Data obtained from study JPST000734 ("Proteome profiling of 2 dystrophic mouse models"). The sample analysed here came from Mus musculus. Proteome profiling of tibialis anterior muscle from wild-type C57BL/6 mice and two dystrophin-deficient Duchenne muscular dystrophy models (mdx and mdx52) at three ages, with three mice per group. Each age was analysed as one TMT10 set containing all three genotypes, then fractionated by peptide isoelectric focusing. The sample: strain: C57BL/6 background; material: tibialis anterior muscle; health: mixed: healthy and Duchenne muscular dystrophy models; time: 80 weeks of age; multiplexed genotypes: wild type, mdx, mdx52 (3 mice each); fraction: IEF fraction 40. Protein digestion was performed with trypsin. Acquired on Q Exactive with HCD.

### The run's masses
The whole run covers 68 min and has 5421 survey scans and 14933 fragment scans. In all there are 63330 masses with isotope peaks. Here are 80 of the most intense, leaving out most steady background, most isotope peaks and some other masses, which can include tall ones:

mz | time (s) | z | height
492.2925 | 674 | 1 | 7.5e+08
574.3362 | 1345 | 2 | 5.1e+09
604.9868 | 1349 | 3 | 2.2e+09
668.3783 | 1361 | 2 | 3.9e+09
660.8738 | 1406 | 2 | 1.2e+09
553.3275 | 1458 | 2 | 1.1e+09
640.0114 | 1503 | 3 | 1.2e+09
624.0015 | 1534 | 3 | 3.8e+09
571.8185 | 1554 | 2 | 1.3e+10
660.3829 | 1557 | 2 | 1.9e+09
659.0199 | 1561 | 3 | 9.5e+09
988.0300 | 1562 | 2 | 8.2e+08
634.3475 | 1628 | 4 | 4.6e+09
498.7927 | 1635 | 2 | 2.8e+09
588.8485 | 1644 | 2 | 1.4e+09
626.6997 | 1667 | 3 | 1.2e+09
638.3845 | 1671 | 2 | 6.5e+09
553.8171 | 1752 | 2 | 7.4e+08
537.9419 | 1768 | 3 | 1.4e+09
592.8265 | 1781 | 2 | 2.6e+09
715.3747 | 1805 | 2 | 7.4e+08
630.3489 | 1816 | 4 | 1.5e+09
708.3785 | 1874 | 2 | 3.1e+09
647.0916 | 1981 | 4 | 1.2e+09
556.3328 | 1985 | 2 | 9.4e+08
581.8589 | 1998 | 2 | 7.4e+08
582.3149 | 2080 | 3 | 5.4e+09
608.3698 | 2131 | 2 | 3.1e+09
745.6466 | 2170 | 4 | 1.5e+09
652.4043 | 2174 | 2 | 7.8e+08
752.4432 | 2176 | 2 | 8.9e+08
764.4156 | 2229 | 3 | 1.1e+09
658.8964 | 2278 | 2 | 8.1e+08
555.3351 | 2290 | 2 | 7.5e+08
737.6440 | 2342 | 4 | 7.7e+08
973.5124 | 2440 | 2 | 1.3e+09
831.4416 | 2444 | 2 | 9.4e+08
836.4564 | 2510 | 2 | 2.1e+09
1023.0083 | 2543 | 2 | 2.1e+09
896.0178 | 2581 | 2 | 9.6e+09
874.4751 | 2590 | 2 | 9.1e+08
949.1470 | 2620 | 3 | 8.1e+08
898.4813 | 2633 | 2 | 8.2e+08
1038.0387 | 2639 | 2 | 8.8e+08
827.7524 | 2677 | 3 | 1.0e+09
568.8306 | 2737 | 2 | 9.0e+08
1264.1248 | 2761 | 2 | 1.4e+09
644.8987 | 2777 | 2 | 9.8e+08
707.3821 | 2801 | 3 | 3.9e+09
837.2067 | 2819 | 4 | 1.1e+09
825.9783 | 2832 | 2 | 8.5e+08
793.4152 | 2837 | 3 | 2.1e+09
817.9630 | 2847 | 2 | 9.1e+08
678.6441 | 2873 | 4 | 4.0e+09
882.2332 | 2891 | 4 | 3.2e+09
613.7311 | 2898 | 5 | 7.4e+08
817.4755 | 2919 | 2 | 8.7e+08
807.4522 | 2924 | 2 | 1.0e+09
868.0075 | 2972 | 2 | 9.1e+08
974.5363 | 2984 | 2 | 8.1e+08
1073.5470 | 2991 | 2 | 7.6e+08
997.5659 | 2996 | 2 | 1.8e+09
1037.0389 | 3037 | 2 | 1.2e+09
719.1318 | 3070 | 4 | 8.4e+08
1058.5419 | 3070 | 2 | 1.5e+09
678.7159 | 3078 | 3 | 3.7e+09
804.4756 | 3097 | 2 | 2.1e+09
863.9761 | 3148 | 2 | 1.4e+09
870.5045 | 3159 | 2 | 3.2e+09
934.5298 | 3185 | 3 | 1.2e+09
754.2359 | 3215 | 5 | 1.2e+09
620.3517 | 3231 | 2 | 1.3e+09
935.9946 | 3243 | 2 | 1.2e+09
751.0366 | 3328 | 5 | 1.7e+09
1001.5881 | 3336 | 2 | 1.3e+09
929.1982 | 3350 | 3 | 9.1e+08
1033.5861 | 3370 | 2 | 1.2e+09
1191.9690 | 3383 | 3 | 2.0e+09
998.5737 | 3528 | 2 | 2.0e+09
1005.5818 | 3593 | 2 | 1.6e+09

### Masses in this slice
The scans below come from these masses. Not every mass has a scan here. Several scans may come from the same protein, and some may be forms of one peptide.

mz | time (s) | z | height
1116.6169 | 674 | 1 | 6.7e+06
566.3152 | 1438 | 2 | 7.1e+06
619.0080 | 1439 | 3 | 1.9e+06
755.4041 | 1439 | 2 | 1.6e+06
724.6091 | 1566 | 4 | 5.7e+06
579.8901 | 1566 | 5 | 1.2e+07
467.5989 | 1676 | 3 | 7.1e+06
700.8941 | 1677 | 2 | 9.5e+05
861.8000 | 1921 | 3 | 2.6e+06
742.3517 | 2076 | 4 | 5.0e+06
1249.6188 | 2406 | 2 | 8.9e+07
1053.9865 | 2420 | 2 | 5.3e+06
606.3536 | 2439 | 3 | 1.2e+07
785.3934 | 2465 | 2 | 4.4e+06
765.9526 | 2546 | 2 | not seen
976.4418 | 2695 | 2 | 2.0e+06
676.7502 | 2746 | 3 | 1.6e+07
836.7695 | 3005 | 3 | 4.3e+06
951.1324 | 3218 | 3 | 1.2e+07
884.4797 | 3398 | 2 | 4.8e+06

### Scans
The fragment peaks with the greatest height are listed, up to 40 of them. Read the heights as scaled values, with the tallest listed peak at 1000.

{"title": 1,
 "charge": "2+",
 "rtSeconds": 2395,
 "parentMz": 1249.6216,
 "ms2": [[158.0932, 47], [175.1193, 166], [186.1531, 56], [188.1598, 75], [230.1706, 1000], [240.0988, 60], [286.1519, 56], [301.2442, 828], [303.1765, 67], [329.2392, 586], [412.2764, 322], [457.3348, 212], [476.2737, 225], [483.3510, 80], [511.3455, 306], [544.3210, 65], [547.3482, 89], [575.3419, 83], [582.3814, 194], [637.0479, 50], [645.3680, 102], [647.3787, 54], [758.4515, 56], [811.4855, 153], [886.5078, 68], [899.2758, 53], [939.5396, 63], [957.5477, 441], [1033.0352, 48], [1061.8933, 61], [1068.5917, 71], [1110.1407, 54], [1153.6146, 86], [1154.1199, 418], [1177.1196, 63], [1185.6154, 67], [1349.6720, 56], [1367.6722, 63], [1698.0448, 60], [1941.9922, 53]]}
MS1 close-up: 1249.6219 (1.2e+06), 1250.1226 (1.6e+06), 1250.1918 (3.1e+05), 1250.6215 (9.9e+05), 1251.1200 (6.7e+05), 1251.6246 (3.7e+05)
First choice: not identified

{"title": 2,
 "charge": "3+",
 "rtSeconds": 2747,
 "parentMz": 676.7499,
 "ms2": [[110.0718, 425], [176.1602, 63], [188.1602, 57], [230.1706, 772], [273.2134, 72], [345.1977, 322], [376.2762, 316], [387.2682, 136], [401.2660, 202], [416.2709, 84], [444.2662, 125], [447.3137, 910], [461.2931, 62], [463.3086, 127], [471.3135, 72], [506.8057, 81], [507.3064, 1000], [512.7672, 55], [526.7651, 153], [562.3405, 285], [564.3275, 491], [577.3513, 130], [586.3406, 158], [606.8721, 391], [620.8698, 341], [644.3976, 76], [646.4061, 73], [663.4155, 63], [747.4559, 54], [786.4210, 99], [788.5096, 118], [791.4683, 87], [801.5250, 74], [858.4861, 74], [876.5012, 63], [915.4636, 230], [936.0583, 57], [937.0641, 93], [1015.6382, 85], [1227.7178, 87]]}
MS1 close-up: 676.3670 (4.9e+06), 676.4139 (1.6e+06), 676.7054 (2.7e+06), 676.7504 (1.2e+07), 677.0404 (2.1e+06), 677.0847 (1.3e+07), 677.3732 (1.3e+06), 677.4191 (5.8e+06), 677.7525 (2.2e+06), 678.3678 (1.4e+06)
First choice: (tmt)-DVK(tmt)PDNLLLDAK(tmt), near certain
Annotated peaks: 376.2762 y1+ | 447.3137 y2+ | 562.3405 y3+ | 788.5096 y5+ | 1015.6382 y7+ | 1227.7178 y9+ | 345.1977 b1+ | 444.2662 b2+ | 801.5250 b3+ | 401.2660 b3++ | 507.3064 b5++ | 564.3275 b6++ | 620.8698 b7++ | 791.4683 b10++ | 416.2709 a2+ | 230.1706 intact tag

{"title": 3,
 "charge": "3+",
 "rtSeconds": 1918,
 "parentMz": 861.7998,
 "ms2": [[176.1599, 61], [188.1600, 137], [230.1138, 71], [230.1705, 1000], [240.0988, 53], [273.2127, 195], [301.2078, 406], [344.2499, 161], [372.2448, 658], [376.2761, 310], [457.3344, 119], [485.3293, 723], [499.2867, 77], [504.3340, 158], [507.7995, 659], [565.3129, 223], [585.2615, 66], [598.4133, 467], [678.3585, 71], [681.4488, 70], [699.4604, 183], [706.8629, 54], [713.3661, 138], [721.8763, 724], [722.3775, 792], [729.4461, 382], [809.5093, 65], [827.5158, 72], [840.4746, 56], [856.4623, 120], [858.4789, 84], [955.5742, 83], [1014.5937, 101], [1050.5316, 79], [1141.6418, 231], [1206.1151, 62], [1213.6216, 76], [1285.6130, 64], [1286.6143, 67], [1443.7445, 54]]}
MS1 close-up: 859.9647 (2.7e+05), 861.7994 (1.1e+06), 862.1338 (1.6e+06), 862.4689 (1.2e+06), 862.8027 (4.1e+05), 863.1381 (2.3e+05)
First choice: (tmt)-AALLTQQADSPEDREPQQK(tmt), near certain
Annotated peaks: 376.2761 y1+ | 504.3340 y2+ | 729.4461 y4+ | 1014.5937 y6+ | 507.7995 y6++ | 565.3129 y7++ | 678.3585 y9++ | 721.8763 y10++ | 301.2078 b1+ | 372.2448 b2+ | 485.3293 b3+ | 598.4133 b4+ | 699.4604 b5+ | 827.5158 b6+ | 955.5742 b7+ | 1141.6418 b9+ | 840.4746 y5-H2O+ | 499.2867 y6-NH3++ | 713.3661 y10-NH3++ | 681.4488 b5-H2O+ | 809.5093 b6-H2O+ | 273.2127 a1+ | 344.2499 a2+ | 457.3344 a3+ | 230.1138 internal TQ | 230.1705 intact tag | 722.3775 y10++ 13C

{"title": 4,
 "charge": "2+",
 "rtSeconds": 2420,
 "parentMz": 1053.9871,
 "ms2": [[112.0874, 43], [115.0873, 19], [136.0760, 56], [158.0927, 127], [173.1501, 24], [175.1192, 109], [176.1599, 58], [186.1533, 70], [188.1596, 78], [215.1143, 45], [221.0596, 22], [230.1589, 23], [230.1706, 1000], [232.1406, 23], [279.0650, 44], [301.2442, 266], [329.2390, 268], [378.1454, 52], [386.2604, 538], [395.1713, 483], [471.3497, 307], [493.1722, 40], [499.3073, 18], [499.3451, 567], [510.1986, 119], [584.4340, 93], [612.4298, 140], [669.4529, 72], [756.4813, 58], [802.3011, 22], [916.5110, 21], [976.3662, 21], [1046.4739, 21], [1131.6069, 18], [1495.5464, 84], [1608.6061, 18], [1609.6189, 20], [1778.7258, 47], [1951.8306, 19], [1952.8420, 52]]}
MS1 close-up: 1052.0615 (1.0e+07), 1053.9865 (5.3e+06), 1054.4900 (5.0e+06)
First choice: (tmt)-VGLIGSC(cam)TNSSYEDM(diox)GR, very likely
Annotated peaks: 175.1192 y1+ | 232.1406 y2+ | 395.1713 y3+ | 510.1986 y4+ | 802.3011 y6+ | 976.3662 y8+ | 1495.5464 y13+ | 1778.7258 y16+ | 329.2390 b1+ | 386.2604 b2+ | 499.3451 b3+ | 612.4298 b4+ | 669.4529 b5+ | 756.4813 b6+ | 916.5110 b7+ | 1131.6069 b9+ | 158.0927 y1-NH3+ | 215.1143 y2-NH3+ | 378.1454 y3-NH3+ | 493.1722 y4-NH3+ | 301.2442 a1+ | 471.3497 a3+ | 584.4340 a4+ | 221.0596 internal M(diox)G | 279.0650 internal DM(diox) | 112.0874 imm. R-NH3 | 136.0760 imm. Y | 230.1706 intact tag

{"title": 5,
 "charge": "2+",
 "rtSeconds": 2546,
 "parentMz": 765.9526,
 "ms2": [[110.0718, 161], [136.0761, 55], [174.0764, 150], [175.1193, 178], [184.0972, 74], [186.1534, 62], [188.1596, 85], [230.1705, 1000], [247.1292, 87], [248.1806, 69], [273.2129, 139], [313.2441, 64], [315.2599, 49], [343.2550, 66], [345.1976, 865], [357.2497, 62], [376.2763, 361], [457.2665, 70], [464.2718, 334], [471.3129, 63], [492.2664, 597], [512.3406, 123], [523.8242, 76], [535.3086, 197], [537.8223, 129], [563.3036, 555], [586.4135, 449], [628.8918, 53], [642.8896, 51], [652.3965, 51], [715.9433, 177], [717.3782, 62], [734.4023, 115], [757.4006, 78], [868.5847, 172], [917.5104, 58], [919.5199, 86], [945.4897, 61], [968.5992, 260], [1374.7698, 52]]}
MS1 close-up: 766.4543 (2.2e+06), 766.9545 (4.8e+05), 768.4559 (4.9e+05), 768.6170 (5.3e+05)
First choice: (tmt)-DFAPGK(succ)PLK(tmt), very likely
Annotated peaks: 376.2763 y1+ | 586.4135 y3+ | 968.5992 y6+ | 345.1976 b1+ | 492.2664 b2+ | 563.3036 b3+ | 717.3782 b5+ | 945.4897 b6+ | 464.2718 a2+ | 535.3086 a3+ | 230.1705 intact tag

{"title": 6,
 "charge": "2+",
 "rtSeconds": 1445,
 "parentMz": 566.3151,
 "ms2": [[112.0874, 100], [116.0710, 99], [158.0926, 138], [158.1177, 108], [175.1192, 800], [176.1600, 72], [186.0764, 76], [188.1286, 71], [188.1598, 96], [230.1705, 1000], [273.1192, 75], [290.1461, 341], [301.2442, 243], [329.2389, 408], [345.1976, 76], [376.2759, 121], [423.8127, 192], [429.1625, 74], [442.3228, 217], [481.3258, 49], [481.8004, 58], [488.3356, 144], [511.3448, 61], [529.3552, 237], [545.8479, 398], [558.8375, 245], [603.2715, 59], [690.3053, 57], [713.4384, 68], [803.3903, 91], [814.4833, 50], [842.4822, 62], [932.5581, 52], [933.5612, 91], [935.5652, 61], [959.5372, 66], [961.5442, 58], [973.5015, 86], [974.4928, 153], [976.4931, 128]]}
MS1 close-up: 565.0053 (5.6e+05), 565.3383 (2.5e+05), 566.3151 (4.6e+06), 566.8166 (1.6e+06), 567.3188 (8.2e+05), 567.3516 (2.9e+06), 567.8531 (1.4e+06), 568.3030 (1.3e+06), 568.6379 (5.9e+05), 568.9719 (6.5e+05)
First choice: (tmt)-VISPSEDR, near certain
Annotated peaks: 175.1192 y1+ | 290.1461 y2+ | 603.2715 y5+ | 690.3053 y6+ | 803.3903 y7+ | 329.2389 b1+ | 442.3228 b2+ | 529.3552 b3+ | 713.4384 b5+ | 842.4822 b6+ | 158.0926 y1-NH3+ | 273.1192 y2-NH3+ | 511.3448 b3-H2O+ | 301.2442 a1+ | 814.4833 a6+ | 429.1625 internal PSED | 112.0874 imm. R-NH3 | 230.1705 intact tag

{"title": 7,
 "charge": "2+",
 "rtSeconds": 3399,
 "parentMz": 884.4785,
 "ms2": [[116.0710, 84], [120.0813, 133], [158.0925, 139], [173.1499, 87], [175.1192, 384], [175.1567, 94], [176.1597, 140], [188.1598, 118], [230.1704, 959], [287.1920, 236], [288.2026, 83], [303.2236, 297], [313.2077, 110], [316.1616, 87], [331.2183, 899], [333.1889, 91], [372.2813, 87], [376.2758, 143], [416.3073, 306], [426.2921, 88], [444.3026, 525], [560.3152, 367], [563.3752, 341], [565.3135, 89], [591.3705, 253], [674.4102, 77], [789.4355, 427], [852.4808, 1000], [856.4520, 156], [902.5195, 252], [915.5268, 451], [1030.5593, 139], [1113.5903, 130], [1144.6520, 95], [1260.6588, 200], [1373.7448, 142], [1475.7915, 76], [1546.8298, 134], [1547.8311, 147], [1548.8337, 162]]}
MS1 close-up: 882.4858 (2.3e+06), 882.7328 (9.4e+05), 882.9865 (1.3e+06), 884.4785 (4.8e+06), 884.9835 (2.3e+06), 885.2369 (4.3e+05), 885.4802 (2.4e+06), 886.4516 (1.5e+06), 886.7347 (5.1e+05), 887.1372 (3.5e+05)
First choice: (tmt)-TIFM(ox)DLIEVQSAR, near certain
Annotated peaks: 175.1192 y1+ | 333.1889 y3+ | 560.3152 y5+ | 915.5268 y8+ | 1030.5593 y9+ | 331.2183 b1+ | 444.3026 b2+ | 591.3705 b3+ | 158.0925 y1-NH3+ | 316.1616 y3-NH3+ | 1113.5903 y10-CH4SO+ | 1260.6588 y11-CH4SO+ | 1373.7448 y12-CH4SO+ | 426.2921 b2-H2O+ | 674.4102 b4-CH4SO+ | 789.4355 b5-CH4SO+ | 902.5195 b6-CH4SO+ | 1144.6520 b8-CH4SO+ | 303.2236 a1+ | 416.3073 a2+ | 563.3752 a3+ | 852.4808 p-CH4SO++ | 120.0813 imm. F | 230.1704 intact tag

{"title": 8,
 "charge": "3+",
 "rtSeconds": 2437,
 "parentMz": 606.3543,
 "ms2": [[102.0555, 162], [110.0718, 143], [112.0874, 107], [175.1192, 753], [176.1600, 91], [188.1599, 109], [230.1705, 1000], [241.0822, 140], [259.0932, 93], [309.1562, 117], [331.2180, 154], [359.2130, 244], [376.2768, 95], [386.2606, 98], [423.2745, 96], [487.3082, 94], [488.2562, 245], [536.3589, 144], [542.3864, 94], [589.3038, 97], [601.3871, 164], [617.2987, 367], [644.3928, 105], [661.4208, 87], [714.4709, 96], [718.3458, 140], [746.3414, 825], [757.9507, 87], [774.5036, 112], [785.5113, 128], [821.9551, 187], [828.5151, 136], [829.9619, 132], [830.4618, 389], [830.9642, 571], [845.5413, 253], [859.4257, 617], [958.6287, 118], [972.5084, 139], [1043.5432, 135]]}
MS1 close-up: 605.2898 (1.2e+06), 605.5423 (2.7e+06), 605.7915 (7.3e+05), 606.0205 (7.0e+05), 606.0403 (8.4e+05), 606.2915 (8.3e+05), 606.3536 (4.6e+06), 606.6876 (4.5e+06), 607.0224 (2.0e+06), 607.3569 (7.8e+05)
First choice: (tmt)-EEEELIALK(tmt)ER, near certain
Annotated peaks: 175.1192 y1+ | 661.4208 y3+ | 774.5036 y4+ | 845.5413 y5+ | 423.2745 y5++ | 958.6287 y6+ | 536.3589 y7++ | 359.2130 b1+ | 488.2562 b2+ | 617.2987 b3+ | 746.3414 b4+ | 859.4257 b5+ | 972.5084 b6+ | 1043.5432 b7+ | 644.3928 y3-NH3+ | 828.5151 y5-NH3+ | 589.3038 a3+ | 718.3458 a4+ | 241.0822 internal EE-H2O | 259.0932 internal EE | 487.3082 internal K(tmt)E | 542.3864 internal ALK(tmt) | 102.0555 imm. E | 112.0874 imm. R-NH3 | 230.1705 intact tag

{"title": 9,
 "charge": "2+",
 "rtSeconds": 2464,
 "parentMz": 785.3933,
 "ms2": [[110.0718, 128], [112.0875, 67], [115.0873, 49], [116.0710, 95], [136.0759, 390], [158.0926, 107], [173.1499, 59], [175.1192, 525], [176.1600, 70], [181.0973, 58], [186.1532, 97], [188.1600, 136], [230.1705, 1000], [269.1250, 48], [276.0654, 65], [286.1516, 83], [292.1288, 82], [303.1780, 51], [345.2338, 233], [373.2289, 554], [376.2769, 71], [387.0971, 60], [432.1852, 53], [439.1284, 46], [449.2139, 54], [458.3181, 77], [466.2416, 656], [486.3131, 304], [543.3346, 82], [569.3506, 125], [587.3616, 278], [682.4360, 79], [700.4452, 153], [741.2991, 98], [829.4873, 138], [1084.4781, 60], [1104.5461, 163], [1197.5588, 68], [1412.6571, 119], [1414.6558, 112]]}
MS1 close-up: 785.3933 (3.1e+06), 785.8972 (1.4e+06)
First choice: (tmt)-E(me)LTLEC(cam)DYQR, very likely
Annotated peaks: 175.1192 y1+ | 303.1780 y2+ | 466.2416 y3+ | 741.2991 y5+ | 1084.4781 y8+ | 1197.5588 y9+ | 373.2289 b1+ | 486.3131 b2+ | 587.3616 b3+ | 700.4452 b4+ | 829.4873 b5+ | 1104.5461 b7+ | 158.0926 y1-NH3+ | 286.1516 y2-NH3+ | 449.2139 y3-NH3+ | 569.3506 b3-H2O+ | 682.4360 b4-H2O+ | 345.2338 a1+ | 458.3181 a2+ | 276.0654 internal C(cam)D | 292.1288 internal YQ | 439.1284 internal C(cam)DY | 112.0875 imm. R-NH3 | 136.0759 imm. Y | 230.1705 intact tag

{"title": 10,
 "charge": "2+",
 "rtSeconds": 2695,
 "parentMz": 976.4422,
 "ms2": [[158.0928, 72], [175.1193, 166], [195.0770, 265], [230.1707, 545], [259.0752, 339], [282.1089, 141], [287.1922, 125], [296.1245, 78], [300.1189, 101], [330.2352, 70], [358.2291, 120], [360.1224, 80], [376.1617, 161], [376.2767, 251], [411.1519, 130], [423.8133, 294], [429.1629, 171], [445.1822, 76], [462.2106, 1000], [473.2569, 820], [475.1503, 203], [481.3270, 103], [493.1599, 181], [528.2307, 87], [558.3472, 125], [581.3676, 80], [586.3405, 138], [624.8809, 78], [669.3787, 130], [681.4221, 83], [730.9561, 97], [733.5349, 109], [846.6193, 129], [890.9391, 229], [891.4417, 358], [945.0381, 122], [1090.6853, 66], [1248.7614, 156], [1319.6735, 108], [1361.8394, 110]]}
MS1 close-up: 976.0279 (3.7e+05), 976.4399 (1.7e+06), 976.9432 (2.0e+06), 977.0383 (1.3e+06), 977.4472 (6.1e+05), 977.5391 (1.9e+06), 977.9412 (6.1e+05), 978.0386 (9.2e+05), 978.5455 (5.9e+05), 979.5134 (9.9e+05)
First choice: unknown

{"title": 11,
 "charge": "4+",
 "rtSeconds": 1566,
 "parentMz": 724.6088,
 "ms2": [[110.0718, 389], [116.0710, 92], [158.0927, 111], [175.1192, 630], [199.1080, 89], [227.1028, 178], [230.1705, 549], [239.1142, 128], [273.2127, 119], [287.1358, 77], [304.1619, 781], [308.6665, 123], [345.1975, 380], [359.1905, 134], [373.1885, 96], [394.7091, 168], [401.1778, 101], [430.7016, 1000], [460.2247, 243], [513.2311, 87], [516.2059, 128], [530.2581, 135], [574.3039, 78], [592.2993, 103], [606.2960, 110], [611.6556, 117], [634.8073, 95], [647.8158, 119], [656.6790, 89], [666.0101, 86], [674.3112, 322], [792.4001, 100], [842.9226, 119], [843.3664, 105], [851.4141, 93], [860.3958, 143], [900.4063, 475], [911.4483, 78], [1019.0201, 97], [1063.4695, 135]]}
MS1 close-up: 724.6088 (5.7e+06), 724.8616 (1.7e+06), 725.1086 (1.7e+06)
First choice: (tmt)-DDREDITHTYK(tmt)YPEGSPEER, near certain
Annotated peaks: 175.1192 y1+ | 304.1619 y2+ | 530.2581 y4+ | 674.3112 y6+ | 900.4063 y8+ | 1063.4695 y9+ | 792.4001 y11++ | 842.9226 y12++ | 911.4483 y13++ | 345.1975 b1+ | 460.2247 b2+ | 308.6665 b3++ | 373.1885 b4++ | 860.3958 b5+ | 430.7016 b5++ | 606.2960 b8++ | 611.6556 b11+++ | 666.0101 b12+++ | 158.0927 y1-NH3+ | 287.1358 y2-NH3+ | 513.2311 y4-NH3+ | 843.3664 b5-NH3+ | 647.8158 b9-H2O++ | 199.1080 internal PE-CO | 227.1028 internal PE | 239.1142 internal TH | 401.1778 internal DRE | 516.2059 internal DRED | 110.0718 imm. H | 230.1705 intact tag

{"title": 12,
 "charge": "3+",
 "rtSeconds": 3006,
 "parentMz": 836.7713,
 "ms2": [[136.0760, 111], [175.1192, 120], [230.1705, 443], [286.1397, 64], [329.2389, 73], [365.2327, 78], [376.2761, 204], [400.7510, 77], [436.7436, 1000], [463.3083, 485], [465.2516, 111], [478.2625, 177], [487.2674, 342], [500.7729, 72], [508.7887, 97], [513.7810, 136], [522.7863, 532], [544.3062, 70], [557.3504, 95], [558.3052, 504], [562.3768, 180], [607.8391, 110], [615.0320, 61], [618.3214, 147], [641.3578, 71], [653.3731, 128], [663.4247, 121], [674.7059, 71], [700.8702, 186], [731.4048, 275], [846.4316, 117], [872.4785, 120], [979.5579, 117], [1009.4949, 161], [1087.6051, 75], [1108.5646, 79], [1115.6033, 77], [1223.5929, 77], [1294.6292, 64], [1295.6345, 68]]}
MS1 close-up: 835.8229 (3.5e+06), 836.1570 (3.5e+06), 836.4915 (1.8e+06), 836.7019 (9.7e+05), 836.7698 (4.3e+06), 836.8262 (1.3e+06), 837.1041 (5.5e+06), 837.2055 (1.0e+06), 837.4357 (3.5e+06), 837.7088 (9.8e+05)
First choice: not identified

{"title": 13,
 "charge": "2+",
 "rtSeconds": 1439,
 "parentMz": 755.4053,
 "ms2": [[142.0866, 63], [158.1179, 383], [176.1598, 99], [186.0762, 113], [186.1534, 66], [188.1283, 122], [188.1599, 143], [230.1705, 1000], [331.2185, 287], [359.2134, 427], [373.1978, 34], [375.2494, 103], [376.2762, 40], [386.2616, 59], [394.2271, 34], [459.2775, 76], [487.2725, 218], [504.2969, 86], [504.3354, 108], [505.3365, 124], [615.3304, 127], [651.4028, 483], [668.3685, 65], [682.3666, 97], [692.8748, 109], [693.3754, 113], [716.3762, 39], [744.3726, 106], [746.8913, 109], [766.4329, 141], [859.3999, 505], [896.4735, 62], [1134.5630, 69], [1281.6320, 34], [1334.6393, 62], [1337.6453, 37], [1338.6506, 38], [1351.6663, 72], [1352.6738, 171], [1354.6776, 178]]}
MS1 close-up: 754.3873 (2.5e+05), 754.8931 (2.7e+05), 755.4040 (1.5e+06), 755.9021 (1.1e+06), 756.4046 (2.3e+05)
First choice: (tmt)-EQQEDFAGK(tmt), near certain
Annotated peaks: 376.2762 y1+ | 504.3354 y3+ | 651.4028 y4+ | 766.4329 y5+ | 359.2134 b1+ | 487.2725 b2+ | 615.3304 b3+ | 744.3726 b4+ | 859.3999 b5+ | 1134.5630 y8-NH3+ | 331.2185 a1+ | 459.2775 a2+ | 716.3762 a4+ | 746.8913 p-NH3++ | 230.1705 intact tag

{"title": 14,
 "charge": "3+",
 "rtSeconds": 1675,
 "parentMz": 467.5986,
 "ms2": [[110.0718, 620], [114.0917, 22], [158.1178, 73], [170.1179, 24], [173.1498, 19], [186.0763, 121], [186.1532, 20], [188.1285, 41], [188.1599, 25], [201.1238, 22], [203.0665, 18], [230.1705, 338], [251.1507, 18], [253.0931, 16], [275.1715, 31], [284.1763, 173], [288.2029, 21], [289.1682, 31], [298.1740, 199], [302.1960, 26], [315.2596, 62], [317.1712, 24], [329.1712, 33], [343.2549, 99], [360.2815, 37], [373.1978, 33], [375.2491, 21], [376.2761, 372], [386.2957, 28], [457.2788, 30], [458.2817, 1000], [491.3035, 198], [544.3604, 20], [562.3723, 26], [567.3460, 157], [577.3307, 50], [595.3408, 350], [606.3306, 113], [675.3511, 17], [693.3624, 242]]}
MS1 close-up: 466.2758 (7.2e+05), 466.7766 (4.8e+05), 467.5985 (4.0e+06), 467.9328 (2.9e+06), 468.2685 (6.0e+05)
First choice: (tmt)-IDHLSDDK(tmt), near certain
Annotated peaks: 376.2761 y1+ | 491.3035 y2+ | 606.3306 y3+ | 693.3624 y4+ | 343.2549 b1+ | 458.2817 b2+ | 595.3408 b3+ | 298.1740 b3++ | 675.3511 y4-H2O+ | 577.3307 b3-H2O+ | 289.1682 b3-H2O++ | 315.2596 a1+ | 567.3460 a3+ | 201.1238 internal LS | 203.0665 internal SD | 251.1507 internal HL | 253.0931 internal DH | 110.0718 imm. H | 230.1705 intact tag

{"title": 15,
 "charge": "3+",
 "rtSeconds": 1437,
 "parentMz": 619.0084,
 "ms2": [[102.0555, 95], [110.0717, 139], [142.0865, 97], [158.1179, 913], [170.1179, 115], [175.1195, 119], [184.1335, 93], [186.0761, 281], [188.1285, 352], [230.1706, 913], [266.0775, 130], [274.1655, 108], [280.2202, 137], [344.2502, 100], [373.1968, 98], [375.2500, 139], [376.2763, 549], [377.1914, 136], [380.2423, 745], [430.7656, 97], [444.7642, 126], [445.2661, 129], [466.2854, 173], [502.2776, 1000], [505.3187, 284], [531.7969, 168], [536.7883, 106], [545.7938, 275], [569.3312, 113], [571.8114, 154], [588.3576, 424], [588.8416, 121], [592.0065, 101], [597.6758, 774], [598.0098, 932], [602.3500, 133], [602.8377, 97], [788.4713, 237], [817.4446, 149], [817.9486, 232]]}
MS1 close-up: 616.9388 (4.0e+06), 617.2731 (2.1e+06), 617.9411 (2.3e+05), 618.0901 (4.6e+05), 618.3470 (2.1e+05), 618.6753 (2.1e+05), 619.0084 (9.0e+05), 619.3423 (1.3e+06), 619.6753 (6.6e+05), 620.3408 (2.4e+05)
First choice: (tmt)-K(tmt)GDEDSLM(ox)EK(tmt), near certain
Annotated peaks: 376.2763 y1+ | 505.3187 y2+ | 380.2423 b3++ | 444.7642 b4++ | 502.2776 b5++ | 545.7938 b6++ | 588.3576 y3-CH4SO+ | 788.4713 y5-CH4SO+ | 536.7883 b6-H2O++ | 597.6758 p-CH4SO+++ | 102.0555 imm. E | 230.1706 intact tag | 445.2661 b4++ 13C | 598.0098 p-CH4SO+++ 13C

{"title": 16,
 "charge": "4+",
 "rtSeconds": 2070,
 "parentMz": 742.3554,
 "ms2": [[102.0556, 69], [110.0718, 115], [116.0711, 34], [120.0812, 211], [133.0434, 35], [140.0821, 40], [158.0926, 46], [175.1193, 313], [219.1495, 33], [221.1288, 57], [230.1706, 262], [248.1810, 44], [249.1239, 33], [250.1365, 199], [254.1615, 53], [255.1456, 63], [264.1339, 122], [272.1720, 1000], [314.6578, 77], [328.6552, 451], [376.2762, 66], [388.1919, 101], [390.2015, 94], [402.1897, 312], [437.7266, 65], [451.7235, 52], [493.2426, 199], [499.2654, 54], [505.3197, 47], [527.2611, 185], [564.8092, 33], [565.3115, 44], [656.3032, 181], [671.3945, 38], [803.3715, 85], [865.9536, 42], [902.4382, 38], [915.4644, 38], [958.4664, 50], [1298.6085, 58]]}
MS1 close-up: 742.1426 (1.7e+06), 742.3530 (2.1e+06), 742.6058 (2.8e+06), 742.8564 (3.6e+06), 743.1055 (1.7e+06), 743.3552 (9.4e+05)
First choice: (tmt)-C(cam)HEFVTFSC(cam)PGADK(tmt)GPDTDDPR, very likely
Annotated peaks: 175.1193 y1+ | 272.1720 y2+ | 390.2015 b1+ | 527.2611 b2+ | 264.1339 b2++ | 656.3032 b3+ | 328.6552 b3++ | 803.3715 b4+ | 402.1897 b4++ | 902.4382 b5+ | 451.7235 b5++ | 158.0926 y1-NH3+ | 254.1615 y2-H2O+ | 255.1456 y2-NH3+ | 493.2426 b6-H2O++ | 499.2654 a2+ | 221.1288 internal TF-CO | 249.1239 internal TF | 102.0556 imm. E | 110.0718 imm. H | 120.0812 imm. F | 133.0434 imm. C(cam) | 230.1706 intact tag

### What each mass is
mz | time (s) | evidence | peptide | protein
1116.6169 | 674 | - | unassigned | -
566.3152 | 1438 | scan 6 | (tmt)-VISPSEDR | Prkca
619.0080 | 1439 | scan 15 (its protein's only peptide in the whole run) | (tmt)-K(tmt)GDEDSLM(ox)EK(tmt) | Dnmbp (rests on one peptide)
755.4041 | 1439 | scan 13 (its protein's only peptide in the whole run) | (tmt)-EQQEDFAGK(tmt) | Cep89 (rests on one peptide)
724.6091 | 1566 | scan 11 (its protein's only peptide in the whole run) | (tmt)-DDREDITHTYK(tmt)YPEGSPEER | Tgm2 (rests on one peptide)
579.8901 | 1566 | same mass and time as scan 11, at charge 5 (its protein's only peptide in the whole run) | (tmt)-DDREDITHTYK(tmt)YPEGSPEER | Tgm2 (rests on one peptide)
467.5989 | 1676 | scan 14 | (tmt)-IDHLSDDK(tmt) | Tnnt3
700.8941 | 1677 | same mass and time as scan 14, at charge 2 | (tmt)-IDHLSDDK(tmt) | Tnnt3
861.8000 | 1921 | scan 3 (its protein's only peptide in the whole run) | (tmt)-AALLTQQADSPEDREPQQK(tmt) | Elac2 (rests on one peptide)
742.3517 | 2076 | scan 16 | (tmt)-C(cam)HEFVTFSC(cam)PGADK(tmt)GPDTDDPR | Prkca
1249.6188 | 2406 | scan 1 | unassigned | -
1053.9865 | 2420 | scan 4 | (tmt)-VGLIGSC(cam)TNSSYEDM(diox)GR | Aco2
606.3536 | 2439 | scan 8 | (tmt)-EEEELIALK(tmt)ER | Tnnt3
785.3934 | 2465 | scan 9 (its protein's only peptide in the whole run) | (tmt)-E(me)LTLEC(cam)DYQR | Coq8a (rests on one peptide)
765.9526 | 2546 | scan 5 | (tmt)-DFAPGK(succ)PLK(tmt) | Aco2
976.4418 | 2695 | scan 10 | unassigned | -
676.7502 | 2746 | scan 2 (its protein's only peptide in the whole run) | (tmt)-DVK(tmt)PDNLLLDAK(tmt) | Stk38l (rests on one peptide)
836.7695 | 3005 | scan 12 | unassigned | -
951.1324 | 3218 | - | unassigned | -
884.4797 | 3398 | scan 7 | (tmt)-TIFM(ox)DLIEVQSAR | Acox3

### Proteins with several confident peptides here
- Scans 4 and 5: 2 peptides of Aconitate hydratase, mitochondrial (Aco2, Q99KI0). These scans cover residues 379-395 and 731-739 of its 780 residues.
- Scans 6 and 16: 2 peptides of Protein kinase C (Prkca, Q4VA93). These scans cover residues 78-99 and 317-324 of its 672 residues.
- Scans 8 and 14: 2 peptides of Troponin T, fast skeletal muscle (Tnnt3, Q9QZ47). These scans cover residues 99-109 and 202-209 of its 272 residues.